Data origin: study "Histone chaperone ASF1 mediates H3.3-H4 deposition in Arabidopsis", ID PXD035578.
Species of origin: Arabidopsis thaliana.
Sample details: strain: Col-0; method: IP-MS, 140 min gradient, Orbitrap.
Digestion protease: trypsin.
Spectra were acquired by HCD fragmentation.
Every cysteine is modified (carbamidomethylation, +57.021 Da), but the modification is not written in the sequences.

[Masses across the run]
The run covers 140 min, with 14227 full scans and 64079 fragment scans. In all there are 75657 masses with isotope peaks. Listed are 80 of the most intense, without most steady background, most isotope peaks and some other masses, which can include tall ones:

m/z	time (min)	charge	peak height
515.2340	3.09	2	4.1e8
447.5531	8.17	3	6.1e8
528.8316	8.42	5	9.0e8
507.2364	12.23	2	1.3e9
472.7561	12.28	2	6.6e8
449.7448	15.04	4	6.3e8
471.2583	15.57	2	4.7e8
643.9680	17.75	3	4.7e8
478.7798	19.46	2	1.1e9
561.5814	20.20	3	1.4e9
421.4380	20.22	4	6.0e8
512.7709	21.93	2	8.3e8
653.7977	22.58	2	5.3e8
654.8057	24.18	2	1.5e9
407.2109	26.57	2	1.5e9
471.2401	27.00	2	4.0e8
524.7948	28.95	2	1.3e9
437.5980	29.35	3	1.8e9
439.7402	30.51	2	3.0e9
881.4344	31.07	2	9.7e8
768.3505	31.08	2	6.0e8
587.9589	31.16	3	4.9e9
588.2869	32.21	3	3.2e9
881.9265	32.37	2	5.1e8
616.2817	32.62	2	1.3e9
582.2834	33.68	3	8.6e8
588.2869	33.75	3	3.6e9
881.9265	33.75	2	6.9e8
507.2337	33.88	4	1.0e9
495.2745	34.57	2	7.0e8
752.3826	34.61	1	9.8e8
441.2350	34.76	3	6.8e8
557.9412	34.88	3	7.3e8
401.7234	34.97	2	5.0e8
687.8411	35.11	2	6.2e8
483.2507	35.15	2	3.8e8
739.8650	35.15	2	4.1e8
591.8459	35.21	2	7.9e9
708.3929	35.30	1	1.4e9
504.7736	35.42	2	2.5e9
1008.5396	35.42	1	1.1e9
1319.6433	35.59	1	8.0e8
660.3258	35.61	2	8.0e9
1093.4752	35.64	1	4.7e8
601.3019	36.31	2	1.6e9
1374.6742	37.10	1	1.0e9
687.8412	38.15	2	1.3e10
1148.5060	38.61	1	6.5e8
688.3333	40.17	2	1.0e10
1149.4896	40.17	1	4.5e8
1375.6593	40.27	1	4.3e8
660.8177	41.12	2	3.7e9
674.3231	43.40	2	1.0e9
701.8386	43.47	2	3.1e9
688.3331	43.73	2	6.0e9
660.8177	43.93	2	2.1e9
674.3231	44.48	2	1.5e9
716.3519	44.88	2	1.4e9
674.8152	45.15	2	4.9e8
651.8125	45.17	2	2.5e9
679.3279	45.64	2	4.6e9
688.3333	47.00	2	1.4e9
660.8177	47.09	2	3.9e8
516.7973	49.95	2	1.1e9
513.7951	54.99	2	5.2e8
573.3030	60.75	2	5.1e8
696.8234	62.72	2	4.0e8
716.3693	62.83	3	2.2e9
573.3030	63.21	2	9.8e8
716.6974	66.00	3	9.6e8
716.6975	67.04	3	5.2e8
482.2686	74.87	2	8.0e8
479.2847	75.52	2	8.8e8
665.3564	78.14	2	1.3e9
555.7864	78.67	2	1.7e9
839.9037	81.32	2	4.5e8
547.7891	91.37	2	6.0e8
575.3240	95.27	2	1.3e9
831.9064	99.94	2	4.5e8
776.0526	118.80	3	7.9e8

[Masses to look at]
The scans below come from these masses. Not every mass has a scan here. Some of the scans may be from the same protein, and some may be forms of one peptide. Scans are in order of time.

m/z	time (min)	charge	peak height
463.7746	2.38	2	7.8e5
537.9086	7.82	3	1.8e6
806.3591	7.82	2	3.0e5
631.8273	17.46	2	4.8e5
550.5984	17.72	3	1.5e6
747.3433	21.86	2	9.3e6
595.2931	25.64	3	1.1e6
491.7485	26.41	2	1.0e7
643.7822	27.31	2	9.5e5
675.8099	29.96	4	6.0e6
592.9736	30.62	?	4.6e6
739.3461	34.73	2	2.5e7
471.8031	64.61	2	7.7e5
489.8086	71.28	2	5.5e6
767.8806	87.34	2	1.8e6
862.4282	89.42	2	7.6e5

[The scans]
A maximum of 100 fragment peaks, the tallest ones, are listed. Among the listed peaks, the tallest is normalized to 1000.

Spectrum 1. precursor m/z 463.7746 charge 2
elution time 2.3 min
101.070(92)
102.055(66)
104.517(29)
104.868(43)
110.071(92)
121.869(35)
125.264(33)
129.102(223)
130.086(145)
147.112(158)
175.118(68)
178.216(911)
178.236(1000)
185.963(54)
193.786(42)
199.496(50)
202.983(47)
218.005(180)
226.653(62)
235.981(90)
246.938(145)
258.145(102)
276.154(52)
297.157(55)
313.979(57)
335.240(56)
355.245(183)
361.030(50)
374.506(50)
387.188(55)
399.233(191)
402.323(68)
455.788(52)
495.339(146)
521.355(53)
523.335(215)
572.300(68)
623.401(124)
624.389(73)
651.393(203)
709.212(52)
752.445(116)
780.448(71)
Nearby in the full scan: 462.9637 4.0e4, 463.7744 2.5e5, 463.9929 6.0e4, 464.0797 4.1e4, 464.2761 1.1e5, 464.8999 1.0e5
Candidate: RVVPAQEK
Chance of being right: 98%
Ion assignments: 147.112 y1 +K, 276.154 y2 +E, 572.300 y5 +PAQ, 355.245 b3 +RVV, 226.653 b4(2+) +P, 523.335 b5 +A, 651.393 b6 +Q, 780.448 b7 +E, 129.102 y1-H2O, 130.086 y1-NH3, 258.145 y2-H2O, 387.188 y3-NH3, 495.339 a5, 623.401 a6, 752.445 a7, 297.157 internal PAQ, 101.070 Q immonium, 102.055 E immonium

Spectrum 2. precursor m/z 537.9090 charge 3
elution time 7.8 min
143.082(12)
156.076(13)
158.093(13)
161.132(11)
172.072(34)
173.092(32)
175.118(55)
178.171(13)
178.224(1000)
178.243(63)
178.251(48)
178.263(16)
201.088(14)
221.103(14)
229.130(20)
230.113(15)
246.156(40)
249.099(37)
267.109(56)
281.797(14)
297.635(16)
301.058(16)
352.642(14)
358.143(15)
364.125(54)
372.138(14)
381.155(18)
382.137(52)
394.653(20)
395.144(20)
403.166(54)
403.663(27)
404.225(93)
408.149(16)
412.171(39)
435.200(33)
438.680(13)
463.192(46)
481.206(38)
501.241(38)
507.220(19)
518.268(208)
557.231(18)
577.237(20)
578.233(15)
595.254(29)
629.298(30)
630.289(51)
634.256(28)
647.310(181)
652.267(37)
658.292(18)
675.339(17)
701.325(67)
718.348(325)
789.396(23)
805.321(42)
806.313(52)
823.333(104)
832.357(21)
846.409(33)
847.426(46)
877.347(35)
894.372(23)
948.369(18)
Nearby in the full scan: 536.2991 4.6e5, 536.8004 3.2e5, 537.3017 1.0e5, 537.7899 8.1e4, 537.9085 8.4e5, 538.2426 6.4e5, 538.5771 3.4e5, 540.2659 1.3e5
Candidate: EHDVNGNGAAENGTAR
Chance of being right: 99%
Ion assignments: 175.118 y1 +R, 246.156 y2 +A, 404.225 y4 +GT, 518.268 y5 +N, 647.310 y6 +E, 718.348 y7 +A, 846.409 y9 +GA, 267.109 b2 +EH, 382.137 b3 +D, 481.206 b4 +V, 595.254 b5 +N, 652.267 b6 +G, 823.333 b8 +NG, 412.171 b8(2+), 894.372 b9 +A, 158.093 y1-NH3, 229.130 y2-NH3, 501.241 y5-NH3, 629.298 y6-H2O, 630.289 y6-NH3, 701.325 y7-NH3, 249.099 b2-H2O, 364.125 b3-H2O, 463.192 b4-H2O, 577.237 b5-H2O, 634.256 b6-H2O, 805.321 b8-H2O, 806.313 b8-NH3, 403.166 b8-H2O(2+), 403.663 b8-NH3(2+), 877.347 b9-NH3, 438.680 b9-H2O(2+), 143.082 internal AA, 172.072 internal NG, 173.092 internal TA, 201.088 internal AE, 230.113 internal GTA

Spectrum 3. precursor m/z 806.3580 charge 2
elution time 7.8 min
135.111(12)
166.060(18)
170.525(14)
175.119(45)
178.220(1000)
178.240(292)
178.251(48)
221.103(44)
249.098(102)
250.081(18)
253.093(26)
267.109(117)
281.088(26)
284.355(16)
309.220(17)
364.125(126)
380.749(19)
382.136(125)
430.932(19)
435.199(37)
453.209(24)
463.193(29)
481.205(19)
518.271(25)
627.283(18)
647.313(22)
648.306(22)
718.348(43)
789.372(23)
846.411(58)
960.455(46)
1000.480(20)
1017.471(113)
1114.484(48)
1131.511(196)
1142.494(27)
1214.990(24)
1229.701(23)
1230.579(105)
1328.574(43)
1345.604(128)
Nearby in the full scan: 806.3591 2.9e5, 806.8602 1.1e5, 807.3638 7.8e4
The same neutral mass as scan 2, in a different charge state and at about the same time. The peaks in common include that scan's b2, b3, b4, y1, y5, y6, y7 and y9.
Candidate: EHDVNGNGAAENGTAR
Chance of being right: 99%
Ion assignments: 175.119 y1 +R, 518.271 y5, 647.313 y6 +E, 718.348 y7 +A, 846.411 y9 +GA, 960.455 y10 +N, 1017.471 y11 +G, 1131.511 y12 +N, 1230.579 y13 +V, 1345.604 y14 +D, 267.109 b2 +EH, 382.136 b3 +D, 481.205 b4 +V, 1114.484 y12-NH3, 1328.574 y14-NH3, 249.098 b2-H2O, 364.125 b3-H2O, 463.193 b4-H2O, 453.209 a4, 253.093 internal HD

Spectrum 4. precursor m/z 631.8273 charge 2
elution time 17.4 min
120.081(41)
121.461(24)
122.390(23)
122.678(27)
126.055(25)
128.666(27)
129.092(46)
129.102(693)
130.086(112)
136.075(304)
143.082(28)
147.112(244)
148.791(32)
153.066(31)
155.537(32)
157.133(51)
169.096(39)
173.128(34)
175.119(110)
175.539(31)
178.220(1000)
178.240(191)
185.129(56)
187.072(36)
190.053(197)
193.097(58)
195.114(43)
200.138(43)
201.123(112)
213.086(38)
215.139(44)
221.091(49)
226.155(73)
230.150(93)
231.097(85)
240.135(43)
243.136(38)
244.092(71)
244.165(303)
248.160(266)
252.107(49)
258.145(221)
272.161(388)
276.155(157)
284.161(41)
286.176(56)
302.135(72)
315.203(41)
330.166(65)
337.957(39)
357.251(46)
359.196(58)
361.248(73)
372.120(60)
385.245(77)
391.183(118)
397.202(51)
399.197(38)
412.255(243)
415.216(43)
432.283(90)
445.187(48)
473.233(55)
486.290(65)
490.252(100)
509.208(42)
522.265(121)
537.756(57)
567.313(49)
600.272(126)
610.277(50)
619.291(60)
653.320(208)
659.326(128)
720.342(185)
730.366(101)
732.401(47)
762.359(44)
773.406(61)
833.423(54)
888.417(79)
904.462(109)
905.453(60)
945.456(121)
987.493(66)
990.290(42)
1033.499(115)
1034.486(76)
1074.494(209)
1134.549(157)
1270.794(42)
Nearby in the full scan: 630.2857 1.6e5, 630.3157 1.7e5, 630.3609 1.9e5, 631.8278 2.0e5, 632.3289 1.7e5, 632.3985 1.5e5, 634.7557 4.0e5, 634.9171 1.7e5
Candidate: KTEAITEVDEK
Chance of being right: 99%
Ion assignments: 147.112 y1 +K, 276.155 y2 +E, 391.183 y3 +D, 490.252 y4 +V, 619.291 y5 +E, 720.342 y6 +T, 833.423 y7 +I, 904.462 y8 +A, 1033.499 y9 +E, 1134.549 y10 +T, 230.150 b2 +KT, 359.196 b3 +E, 272.161 b5(2+) +AI, 773.406 b7 +TE, 987.493 b9 +VD, 129.102 y1-H2O, 130.086 y1-NH3, 258.145 y2-H2O, 473.233 y4-NH3, 286.176 internal AIT, 302.135 internal TEA, 330.166 internal TEV, 415.216 internal TEAI

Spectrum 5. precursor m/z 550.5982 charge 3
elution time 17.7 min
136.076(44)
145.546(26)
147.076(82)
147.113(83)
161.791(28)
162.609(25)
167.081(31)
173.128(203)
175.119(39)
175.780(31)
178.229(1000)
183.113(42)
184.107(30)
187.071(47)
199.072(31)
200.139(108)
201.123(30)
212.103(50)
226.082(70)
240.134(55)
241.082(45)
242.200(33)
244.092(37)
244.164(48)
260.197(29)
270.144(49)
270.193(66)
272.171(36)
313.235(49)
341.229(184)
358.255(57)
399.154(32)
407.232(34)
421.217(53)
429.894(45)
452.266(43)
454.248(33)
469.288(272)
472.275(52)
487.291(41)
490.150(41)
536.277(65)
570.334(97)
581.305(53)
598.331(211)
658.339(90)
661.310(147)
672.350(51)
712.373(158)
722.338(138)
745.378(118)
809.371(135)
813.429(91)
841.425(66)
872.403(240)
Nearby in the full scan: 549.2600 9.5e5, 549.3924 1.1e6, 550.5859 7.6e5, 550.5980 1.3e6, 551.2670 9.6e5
Candidate: RIAQENESGEEM[+15.9949]LK
Chance of being right: 99%
Ion assignments: 147.113 y1 +K, 260.197 y2 +L, 407.232 y3 +M[+15.9949], 536.277 y4 +E, 722.338 y6 +GE, 809.371 y7 +S, 270.193 b2 +RI, 341.229 b3 +A, 469.288 b4 +Q, 598.331 b5 +E, 712.373 b6 +N, 472.275 y4-CH4SO, 658.339 y6-CH4SO, 452.266 b4-NH3, 581.305 b5-NH3, 242.200 a2, 313.235 a3, 570.334 a5

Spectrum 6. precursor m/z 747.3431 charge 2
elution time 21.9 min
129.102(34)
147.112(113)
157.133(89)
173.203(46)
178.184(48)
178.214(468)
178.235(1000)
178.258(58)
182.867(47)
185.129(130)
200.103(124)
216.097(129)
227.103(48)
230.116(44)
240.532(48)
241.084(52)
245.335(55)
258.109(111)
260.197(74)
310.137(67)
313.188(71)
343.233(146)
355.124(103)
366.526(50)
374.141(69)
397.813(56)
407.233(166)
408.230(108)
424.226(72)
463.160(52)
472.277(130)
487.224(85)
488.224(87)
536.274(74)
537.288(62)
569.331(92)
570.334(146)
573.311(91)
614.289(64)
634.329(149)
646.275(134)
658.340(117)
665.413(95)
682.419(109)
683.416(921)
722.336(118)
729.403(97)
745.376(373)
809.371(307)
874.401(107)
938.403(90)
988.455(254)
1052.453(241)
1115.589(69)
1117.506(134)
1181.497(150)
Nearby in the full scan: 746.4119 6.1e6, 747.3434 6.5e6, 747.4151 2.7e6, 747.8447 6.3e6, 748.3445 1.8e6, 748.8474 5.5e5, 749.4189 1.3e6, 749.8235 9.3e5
Against scan 5, this peptide measures about 156.10 Da lighter. Shared peaks include that scan's y1, y2, y3, y4, y6 and y7. Moved by the same mass: scan 5's b3 to 185.129 (b2 here), b4 to 313.188 (b3 here).
Candidate: IAQENESGEEM[+15.9949]LK
Chance of being right: 99%
Ion assignments: 147.112 y1 +K, 260.197 y2 +L, 407.233 y3 +M[+15.9949], 536.274 y4 +E, 722.336 y6 +GE, 809.371 y7 +S, 938.403 y8 +E, 1052.453 y9 +N, 1181.497 y10 +E, 185.129 b2 +IA, 313.188 b3 +Q, 129.102 y1-H2O, 343.233 y3-CH4SO, 472.277 y4-CH4SO, 658.340 y6-CH4SO, 745.376 y7-CH4SO, 988.455 y9-CH4SO, 1117.506 y10-CH4SO, 646.275 y11-H2O(2+), 157.133 a2

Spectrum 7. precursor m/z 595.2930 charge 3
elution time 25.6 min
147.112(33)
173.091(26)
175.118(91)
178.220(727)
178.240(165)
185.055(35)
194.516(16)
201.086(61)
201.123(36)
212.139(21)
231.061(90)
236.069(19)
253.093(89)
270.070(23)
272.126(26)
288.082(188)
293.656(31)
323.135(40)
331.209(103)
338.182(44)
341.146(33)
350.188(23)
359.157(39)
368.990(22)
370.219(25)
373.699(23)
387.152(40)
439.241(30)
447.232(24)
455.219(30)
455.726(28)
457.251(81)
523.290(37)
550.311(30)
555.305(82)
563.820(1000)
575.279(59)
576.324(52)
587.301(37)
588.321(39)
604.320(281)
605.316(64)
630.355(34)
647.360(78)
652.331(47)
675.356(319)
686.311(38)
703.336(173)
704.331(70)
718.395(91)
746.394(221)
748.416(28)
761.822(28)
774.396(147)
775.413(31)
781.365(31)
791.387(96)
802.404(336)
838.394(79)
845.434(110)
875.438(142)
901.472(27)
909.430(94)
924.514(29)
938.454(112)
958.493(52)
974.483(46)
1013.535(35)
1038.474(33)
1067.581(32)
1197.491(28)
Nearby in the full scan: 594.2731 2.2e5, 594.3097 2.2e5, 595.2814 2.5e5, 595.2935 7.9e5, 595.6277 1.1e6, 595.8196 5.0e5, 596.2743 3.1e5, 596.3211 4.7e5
Candidate: RAAASFAAEAGEETM[+15.9949]KK
Chance of being right: 99%
Ion assignments: 147.112 y1 +K, 523.290 y4 +TM[+15.9949]K, 652.331 y5 +E, 781.365 y6 +E, 838.394 y7 +G, 909.430 y8 +A, 455.219 y8(2+), 1038.474 y9 +E, 370.219 b4, 457.251 b5 +S, 604.320 b6 +F, 675.356 b7 +A, 338.182 b7(2+), 746.394 b8 +A, 373.699 b8(2+), 875.438 b9 +E, 774.396 y7-CH4SO, 845.434 y8-CH4SO, 974.483 y9-CH4SO, 439.241 b5-H2O, 293.656 b6-H2O(2+), 576.324 a6, 647.360 a7, 718.395 a8, 387.152 internal EAGE

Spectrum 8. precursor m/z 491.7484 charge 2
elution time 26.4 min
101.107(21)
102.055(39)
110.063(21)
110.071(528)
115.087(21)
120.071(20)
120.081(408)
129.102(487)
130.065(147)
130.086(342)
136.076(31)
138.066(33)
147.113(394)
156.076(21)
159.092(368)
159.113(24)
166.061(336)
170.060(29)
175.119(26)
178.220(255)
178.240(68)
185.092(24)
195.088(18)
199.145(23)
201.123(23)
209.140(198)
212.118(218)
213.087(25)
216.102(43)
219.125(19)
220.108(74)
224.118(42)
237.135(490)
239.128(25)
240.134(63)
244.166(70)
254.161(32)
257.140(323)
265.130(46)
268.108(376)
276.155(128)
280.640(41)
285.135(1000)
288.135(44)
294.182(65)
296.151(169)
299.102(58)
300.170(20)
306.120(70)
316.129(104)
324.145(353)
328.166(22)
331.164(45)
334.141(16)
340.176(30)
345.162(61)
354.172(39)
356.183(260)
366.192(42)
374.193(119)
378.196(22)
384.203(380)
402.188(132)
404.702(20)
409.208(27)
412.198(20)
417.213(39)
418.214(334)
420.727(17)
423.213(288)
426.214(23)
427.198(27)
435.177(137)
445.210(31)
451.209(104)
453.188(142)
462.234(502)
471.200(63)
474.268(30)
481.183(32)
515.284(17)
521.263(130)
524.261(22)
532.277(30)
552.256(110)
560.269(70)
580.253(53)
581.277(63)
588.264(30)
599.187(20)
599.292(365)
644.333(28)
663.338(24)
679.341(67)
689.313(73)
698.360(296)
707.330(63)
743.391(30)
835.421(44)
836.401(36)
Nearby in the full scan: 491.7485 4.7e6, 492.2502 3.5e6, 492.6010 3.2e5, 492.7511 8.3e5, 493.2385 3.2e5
Candidate: FHVHWEK
Chance of being right: 99%
Ion assignments: 147.113 y1 +K, 276.155 y2 +E, 462.234 y3 +W, 599.292 y4 +H, 698.360 y5 +V, 835.421 y6 +H, 418.214 y6(2+), 285.135 b2 +FH, 384.203 b3 +V, 521.263 b4 +H, 354.172 b5(2+) +W, 129.102 y1-H2O, 130.086 y1-NH3, 445.210 y3-NH3, 581.277 y4-H2O, 409.208 y6-H2O(2+), 366.192 b3-H2O, 257.140 a2, 209.140 internal HV-CO, 237.135 internal HV, 288.135 internal WE-CO, 296.151 internal HW-CO, 316.129 internal WE, 324.145 internal HW, 374.193 internal HVH, 423.213 internal VHW, 435.177 internal HWE-H2O, 453.188 internal HWE, 552.256 internal VHWE, 560.269 internal HVHW, 101.107 K immonium, 102.055 E immonium, 110.071 H immonium, 120.081 F immonium, 159.092 W immonium

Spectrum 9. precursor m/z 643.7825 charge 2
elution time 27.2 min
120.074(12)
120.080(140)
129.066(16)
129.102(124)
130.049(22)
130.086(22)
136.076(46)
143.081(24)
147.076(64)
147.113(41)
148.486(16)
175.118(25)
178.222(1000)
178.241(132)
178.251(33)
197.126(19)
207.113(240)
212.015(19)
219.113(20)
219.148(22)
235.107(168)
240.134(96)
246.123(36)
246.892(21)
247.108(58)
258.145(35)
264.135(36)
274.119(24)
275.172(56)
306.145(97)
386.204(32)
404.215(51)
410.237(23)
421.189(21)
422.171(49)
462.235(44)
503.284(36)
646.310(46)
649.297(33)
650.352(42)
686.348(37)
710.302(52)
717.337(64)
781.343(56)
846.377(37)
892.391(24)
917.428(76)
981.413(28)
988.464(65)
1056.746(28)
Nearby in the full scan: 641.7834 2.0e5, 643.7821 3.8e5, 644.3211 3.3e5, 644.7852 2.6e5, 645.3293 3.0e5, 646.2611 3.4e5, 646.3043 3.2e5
Candidate: SFAAEAGEETM[+15.9949]K
Chance of being right: 80%
Ion assignments: 147.113 y1 +K, 710.302 y6, 781.343 y7 +A, 981.413 y9 +AE, 235.107 b2 +SF, 306.145 b3 +A, 129.102 y1-H2O, 130.086 y1-NH3, 717.337 y7-CH4SO, 846.377 y8-CH4SO, 988.464 y10-CH4SO, 207.113 a2, 120.080 F immonium

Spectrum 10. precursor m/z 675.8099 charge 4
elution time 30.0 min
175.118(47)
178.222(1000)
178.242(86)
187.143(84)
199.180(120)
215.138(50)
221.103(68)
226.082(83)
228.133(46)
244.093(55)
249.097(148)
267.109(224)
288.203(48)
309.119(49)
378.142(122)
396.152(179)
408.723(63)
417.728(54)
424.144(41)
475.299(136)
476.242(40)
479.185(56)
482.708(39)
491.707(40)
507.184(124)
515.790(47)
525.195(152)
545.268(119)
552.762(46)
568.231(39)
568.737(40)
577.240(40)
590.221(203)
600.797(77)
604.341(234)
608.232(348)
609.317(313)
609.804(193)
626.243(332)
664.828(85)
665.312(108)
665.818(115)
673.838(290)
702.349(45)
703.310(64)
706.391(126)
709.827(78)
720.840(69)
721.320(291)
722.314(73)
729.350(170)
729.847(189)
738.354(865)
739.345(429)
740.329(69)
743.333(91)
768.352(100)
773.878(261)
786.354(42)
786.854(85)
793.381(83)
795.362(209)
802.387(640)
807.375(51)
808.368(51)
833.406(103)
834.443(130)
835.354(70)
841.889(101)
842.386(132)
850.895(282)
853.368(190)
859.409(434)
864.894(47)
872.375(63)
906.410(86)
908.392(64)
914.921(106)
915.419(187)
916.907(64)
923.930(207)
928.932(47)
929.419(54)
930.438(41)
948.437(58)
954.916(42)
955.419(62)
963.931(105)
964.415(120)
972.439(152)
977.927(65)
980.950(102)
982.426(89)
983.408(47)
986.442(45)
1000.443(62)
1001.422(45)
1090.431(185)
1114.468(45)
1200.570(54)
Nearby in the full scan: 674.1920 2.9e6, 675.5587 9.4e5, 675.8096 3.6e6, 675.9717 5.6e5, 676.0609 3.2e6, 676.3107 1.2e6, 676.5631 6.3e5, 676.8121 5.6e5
Candidate: EHEETLNENGAEEIRDNDETARK with an M+1 precursor
Chance of being right: 99%
Ion assignments: 475.299 y4, 604.341 y5 +E, 833.406 y7 +ND, 948.437 y8 +D, 609.317 y10(2+) +IR, 673.838 y11(2+) +E, 738.354 y12(2+) +E, 773.878 y13(2+) +A, 802.387 y14(2+) +G, 859.409 y15(2+) +N, 923.930 y16(2+) +E, 980.950 y17(2+) +N, 267.109 b2 +EH, 396.152 b3 +E, 525.195 b4 +E, 626.243 b5 +T, 853.368 b7 +LN, 491.707 b8(2+) +E, 577.240 b10(2+) +NG, 702.349 y6-NH3, 600.797 y10-NH3(2+), 664.828 y11-H2O(2+), 729.350 y12-H2O(2+), 729.847 y12-NH3(2+), 793.381 y14-H2O(2+), 850.895 y15-NH3(2+), 914.921 y16-H2O(2+), 915.419 y16-NH3(2+), 972.439 y17-NH3(2+), 249.097 b2-H2O, 378.142 b3-H2O, 507.184 b4-H2O, 608.232 b5-H2O, 721.320 b6-H2O, 835.354 b7-H2O, 482.708 b8-H2O(2+), 568.231 b10-H2O(2+), 187.143 internal TL-CO, 215.138 internal TL, 226.082 internal NE-H2O, 228.133 internal LN, 244.093 internal NE, 568.737 b10-H2O(2+) isotope

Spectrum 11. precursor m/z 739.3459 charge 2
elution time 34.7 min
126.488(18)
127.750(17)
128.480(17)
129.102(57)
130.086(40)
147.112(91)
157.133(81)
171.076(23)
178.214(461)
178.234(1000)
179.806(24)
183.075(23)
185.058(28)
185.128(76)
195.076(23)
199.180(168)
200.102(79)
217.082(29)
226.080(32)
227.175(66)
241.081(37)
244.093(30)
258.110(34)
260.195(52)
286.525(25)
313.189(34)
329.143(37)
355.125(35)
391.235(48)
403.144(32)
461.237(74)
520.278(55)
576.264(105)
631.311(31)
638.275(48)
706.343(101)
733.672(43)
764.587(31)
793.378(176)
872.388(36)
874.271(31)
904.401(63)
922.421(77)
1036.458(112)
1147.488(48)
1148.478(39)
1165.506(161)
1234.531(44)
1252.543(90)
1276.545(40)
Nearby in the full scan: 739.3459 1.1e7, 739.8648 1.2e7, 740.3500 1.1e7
Compared with scan 6, the neutral mass is about 15.99 Da lighter. Shared peaks include that scan's b2, b3, y1 and y2. Shifted by that mass: scan 6's y3 to 391.235, y4 to 520.278, y6 to 706.343, y7 to 793.378, y8 to 922.421.
Candidate: IAQENESGEEMLK
Chance of being right: 99%
Ion assignments: 147.112 y1 +K, 260.195 y2 +L, 391.235 y3 +M, 520.278 y4 +E, 706.343 y6 +GE, 793.378 y7 +S, 922.421 y8 +E, 1036.458 y9 +N, 1165.506 y10 +E, 185.128 b2 +IA, 313.189 b3 +Q, 129.102 y1-H2O, 130.086 y1-NH3, 631.311 y5-H2O, 904.401 y8-H2O, 1147.488 y10-H2O, 1148.478 y10-NH3, 1276.545 y11-NH3, 638.275 y11-H2O(2+), 157.133 a2, 329.143 internal AQE, 403.144 internal ESGE

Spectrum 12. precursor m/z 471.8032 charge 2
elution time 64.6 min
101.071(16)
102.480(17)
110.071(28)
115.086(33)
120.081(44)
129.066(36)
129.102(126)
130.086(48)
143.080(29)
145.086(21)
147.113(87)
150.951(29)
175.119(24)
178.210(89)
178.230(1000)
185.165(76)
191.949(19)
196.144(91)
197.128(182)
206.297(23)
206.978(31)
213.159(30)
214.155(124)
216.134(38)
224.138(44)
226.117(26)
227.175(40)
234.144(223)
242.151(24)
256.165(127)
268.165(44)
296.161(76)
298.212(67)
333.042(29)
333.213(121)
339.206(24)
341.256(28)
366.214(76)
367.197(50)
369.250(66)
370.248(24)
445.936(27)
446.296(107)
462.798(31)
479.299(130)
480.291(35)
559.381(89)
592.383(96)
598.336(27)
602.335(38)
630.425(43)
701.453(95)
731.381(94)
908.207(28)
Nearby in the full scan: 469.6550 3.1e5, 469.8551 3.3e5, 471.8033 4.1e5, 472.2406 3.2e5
Candidate: QLAALLVSK
Chance of being right: 99%
Ion assignments: 147.113 y1 +K, 234.144 y2 +S, 333.213 y3 +V, 446.296 y4 +L, 559.381 y5 +L, 630.425 y6 +A, 701.453 y7 +A, 242.151 b2 +QL, 129.102 y1-H2O, 130.086 y1-NH3, 216.134 y2-H2O, 224.138 b2-H2O, 296.161 b3-NH3, 366.214 b4-H2O, 367.197 b4-NH3, 479.299 b5-H2O, 592.383 b6-H2O, 101.071 a1, 214.155 a2, 462.798 parent-H2O(2+), 256.165 internal LAA, 298.212 internal ALL, 369.250 internal LAAL

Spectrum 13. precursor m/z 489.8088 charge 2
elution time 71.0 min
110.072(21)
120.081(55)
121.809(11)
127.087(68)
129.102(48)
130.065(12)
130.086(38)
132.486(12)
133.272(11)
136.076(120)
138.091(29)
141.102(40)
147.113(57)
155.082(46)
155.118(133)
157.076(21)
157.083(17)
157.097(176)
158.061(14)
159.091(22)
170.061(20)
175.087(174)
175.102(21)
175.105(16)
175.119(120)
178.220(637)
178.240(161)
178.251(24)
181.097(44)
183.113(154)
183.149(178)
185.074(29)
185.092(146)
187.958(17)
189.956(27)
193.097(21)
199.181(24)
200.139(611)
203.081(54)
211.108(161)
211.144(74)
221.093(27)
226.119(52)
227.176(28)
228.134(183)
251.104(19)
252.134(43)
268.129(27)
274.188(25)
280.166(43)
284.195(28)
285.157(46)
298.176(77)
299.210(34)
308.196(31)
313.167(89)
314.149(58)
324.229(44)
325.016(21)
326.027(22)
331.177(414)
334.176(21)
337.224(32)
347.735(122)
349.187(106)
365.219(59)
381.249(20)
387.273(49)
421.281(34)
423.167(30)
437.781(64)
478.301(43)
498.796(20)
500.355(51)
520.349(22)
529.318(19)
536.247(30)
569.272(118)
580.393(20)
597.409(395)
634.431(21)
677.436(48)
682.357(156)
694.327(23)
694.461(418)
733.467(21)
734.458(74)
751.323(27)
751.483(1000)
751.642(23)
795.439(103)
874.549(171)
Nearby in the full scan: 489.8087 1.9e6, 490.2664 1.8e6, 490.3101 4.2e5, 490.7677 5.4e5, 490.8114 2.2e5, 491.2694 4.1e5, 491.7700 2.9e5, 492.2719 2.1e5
Candidate: NLGPPLIVR
Chance of being right: 99%
Ion assignments: 175.119 y1 +R, 274.188 y2 +V, 387.273 y3 +I, 500.355 y4 +L, 597.409 y5 +P, 299.210 y5(2+), 694.461 y6 +P, 347.735 y6(2+), 751.483 y7 +G, 228.134 b2 +NL, 285.157 b3 +G, 677.436 y6-NH3, 734.458 y7-NH3, 211.108 b2-NH3, 268.129 b3-NH3, 200.139 a2, 127.087 internal GP-CO, 155.082 internal GP, 183.149 internal PL-CO, 199.181 internal LI-CO, 211.144 internal PL, 227.176 internal LI, 252.134 internal GPP, 308.196 internal PPL, 324.229 internal PLI, 365.219 internal LGPP, 421.281 internal PPLI, 520.349 internal PPLIV

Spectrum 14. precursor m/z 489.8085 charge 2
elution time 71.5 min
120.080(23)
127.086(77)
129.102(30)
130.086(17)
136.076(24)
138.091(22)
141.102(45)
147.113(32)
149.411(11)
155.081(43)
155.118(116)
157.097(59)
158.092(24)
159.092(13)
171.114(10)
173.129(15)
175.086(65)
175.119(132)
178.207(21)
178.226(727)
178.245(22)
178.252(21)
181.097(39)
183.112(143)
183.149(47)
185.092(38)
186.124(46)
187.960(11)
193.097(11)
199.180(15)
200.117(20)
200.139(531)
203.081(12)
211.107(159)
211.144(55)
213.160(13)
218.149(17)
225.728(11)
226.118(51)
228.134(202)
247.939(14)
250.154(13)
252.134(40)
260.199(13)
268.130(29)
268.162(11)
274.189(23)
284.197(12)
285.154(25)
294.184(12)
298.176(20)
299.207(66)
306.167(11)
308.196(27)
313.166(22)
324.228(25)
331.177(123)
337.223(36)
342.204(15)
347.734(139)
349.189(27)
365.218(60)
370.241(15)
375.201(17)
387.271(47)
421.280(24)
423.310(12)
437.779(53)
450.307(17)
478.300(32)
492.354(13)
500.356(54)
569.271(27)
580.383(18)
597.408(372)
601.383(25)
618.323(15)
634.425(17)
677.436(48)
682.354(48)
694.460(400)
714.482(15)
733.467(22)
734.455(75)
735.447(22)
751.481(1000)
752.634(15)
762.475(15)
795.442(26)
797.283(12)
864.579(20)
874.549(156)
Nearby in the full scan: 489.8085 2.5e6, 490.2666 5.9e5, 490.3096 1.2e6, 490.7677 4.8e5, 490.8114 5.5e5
Same precursor as scan 13 and at about the same time. Recurring here: scan 13's y2, y3, y4, y5, y5(2+), y6, y6(2+) and y7.
Candidate: NLGPPLIVR
Chance of being right: 99%
Ion assignments: 175.119 y1 +R, 274.189 y2 +V, 387.271 y3 +I, 500.356 y4 +L, 597.408 y5 +P, 299.207 y5(2+), 694.460 y6 +P, 347.734 y6(2+), 751.481 y7 +G, 228.134 b2 +NL, 285.154 b3 +G, 158.092 y1-NH3, 370.241 y3-NH3, 580.383 y5-NH3, 677.436 y6-NH3, 734.455 y7-NH3, 211.107 b2-NH3, 268.130 b3-NH3, 200.139 a2, 127.086 internal GP-CO, 155.081 internal GP, 171.114 internal LG, 183.149 internal PL-CO, 211.144 internal PL, 213.160 internal IV, 252.134 internal GPP, 308.196 internal PPL, 324.228 internal PLI, 365.218 internal LGPP, 421.280 internal PPLI

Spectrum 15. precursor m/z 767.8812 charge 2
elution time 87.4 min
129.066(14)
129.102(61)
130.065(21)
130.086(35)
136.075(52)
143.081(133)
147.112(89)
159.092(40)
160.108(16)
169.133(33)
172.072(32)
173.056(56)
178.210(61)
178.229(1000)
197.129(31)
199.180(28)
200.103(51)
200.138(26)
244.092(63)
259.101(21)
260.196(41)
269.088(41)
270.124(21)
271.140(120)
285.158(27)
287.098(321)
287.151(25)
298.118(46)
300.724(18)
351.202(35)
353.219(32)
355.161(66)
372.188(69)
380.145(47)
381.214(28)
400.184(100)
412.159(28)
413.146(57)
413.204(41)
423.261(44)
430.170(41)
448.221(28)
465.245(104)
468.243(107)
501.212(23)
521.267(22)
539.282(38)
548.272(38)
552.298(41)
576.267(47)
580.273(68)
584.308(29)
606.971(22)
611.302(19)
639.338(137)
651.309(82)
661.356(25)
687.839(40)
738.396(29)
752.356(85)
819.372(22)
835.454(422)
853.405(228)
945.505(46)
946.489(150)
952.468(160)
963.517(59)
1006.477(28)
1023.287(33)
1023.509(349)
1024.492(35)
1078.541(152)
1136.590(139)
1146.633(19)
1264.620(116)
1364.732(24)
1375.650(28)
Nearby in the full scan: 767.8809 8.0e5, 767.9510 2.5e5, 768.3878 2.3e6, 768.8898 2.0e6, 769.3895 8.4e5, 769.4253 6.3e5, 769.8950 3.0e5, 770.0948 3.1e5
Candidate: AAQWDQPVSEYLK
Chance of being right: 99%
Ion assignments: 147.112 y1 +K, 260.196 y2 +L, 423.261 y3 +Y, 552.298 y4 +E, 639.338 y5 +S, 738.396 y6 +V, 835.454 y7 +P, 963.517 y8 +Q, 1078.541 y9 +D, 1264.620 y10 +W, 143.081 b2 +AA, 271.140 b3 +Q, 129.102 y1-H2O, 130.086 y1-NH3, 945.505 y8-H2O, 946.489 y8-NH3, 1375.650 y11-NH3, 687.839 y11-H2O(2+), 380.145 internal SEY, 413.204 internal PVSE, 430.170 internal QWD, 576.267 internal PVSEY, 136.075 Y immonium, 159.092 W immonium
Another precursor seems to contribute: DGNLLAVTTADNGFK/2 at m/z 768.39, with 173.056 b2, 287.098 b3, 351.202 y3, 400.184 b4, 465.245 y4, 580.273 y5, 651.309 y6, 752.356 y7, 853.405 y8, 952.468 y9, 1023.509 y10, 1136.590 y11

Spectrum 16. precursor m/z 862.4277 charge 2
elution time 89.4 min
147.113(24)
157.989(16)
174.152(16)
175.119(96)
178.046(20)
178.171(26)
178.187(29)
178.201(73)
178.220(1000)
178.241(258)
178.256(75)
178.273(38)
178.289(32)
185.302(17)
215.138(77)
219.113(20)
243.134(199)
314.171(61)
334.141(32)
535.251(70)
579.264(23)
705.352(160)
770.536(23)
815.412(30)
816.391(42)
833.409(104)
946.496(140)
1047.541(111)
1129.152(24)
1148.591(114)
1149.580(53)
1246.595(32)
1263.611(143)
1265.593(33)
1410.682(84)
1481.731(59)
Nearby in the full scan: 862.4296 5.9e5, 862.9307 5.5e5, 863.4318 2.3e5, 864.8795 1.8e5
Candidate: IEAFDTTLQGISSADR
Chance of being right: 99%
Ion assignments: 175.119 y1 +R, 535.251 y5, 705.352 y7 +GI, 833.409 y8 +Q, 946.496 y9 +L, 1047.541 y10 +T, 1148.591 y11 +T, 1263.611 y12 +D, 1410.682 y13 +F, 1481.731 y14 +A, 243.134 b2 +IE, 314.171 b3 +A, 816.391 y8-NH3, 1246.595 y12-NH3, 215.138 a2, 219.113 internal AF, 334.141 internal AFD

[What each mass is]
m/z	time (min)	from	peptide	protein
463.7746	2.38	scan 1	RVVPAQEK	RPN2A
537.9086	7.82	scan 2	EHDVNGNGAAENGTAR	GPL1
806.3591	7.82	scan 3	EHDVNGNGAAENGTAR	GPL1
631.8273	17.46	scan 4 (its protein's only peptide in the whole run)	KTEAITEVDEK	AK1 (rests on one peptide)
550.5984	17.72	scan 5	RIAQENESGEEM[+15.9949]LK	GPL1
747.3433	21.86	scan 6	IAQENESGEEM[+15.9949]LK	GPL1
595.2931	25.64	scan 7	RAAASFAAEAGEETM[+15.9949]KK	GPL1
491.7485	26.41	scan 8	FHVHWEK	GPL1
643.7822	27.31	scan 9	SFAAEAGEETM[+15.9949]K (uncertain)	GPL1, if the peptide is right
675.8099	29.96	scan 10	EHEETLNENGAEEIRDNDETARK with an M+1 precursor	GPL1
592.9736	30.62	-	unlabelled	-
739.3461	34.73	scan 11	IAQENESGEEMLK	GPL1
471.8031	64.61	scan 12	QLAALLVSK	RPN2A
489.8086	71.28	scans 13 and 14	NLGPPLIVR	GPL1
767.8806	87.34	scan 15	AAQWDQPVSEYLK	XRCC4
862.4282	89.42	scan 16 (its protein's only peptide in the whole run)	IEAFDTTLQGISSADR	BCHC2 (rests on one peptide)

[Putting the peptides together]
- Scans 1 and 12: 2 peptides of 26S proteasome non-ATPase regulatory subunit 1 homolog A (RPN2A, O48844). These scans cover residues 64-72 and 919-926 of its 1004 residues.
- Scans 2, 3, 5, 6, 7, 8, 10, 11, 13 and 14: 7 peptides of GLABROUS1 enhancer-binding protein-like 1 (GPL1, Q8VYD2). These scans cover residues 35-51, 59-67, 127-133 and 176-227 of its 386 residues. Scan 9 may belong here too.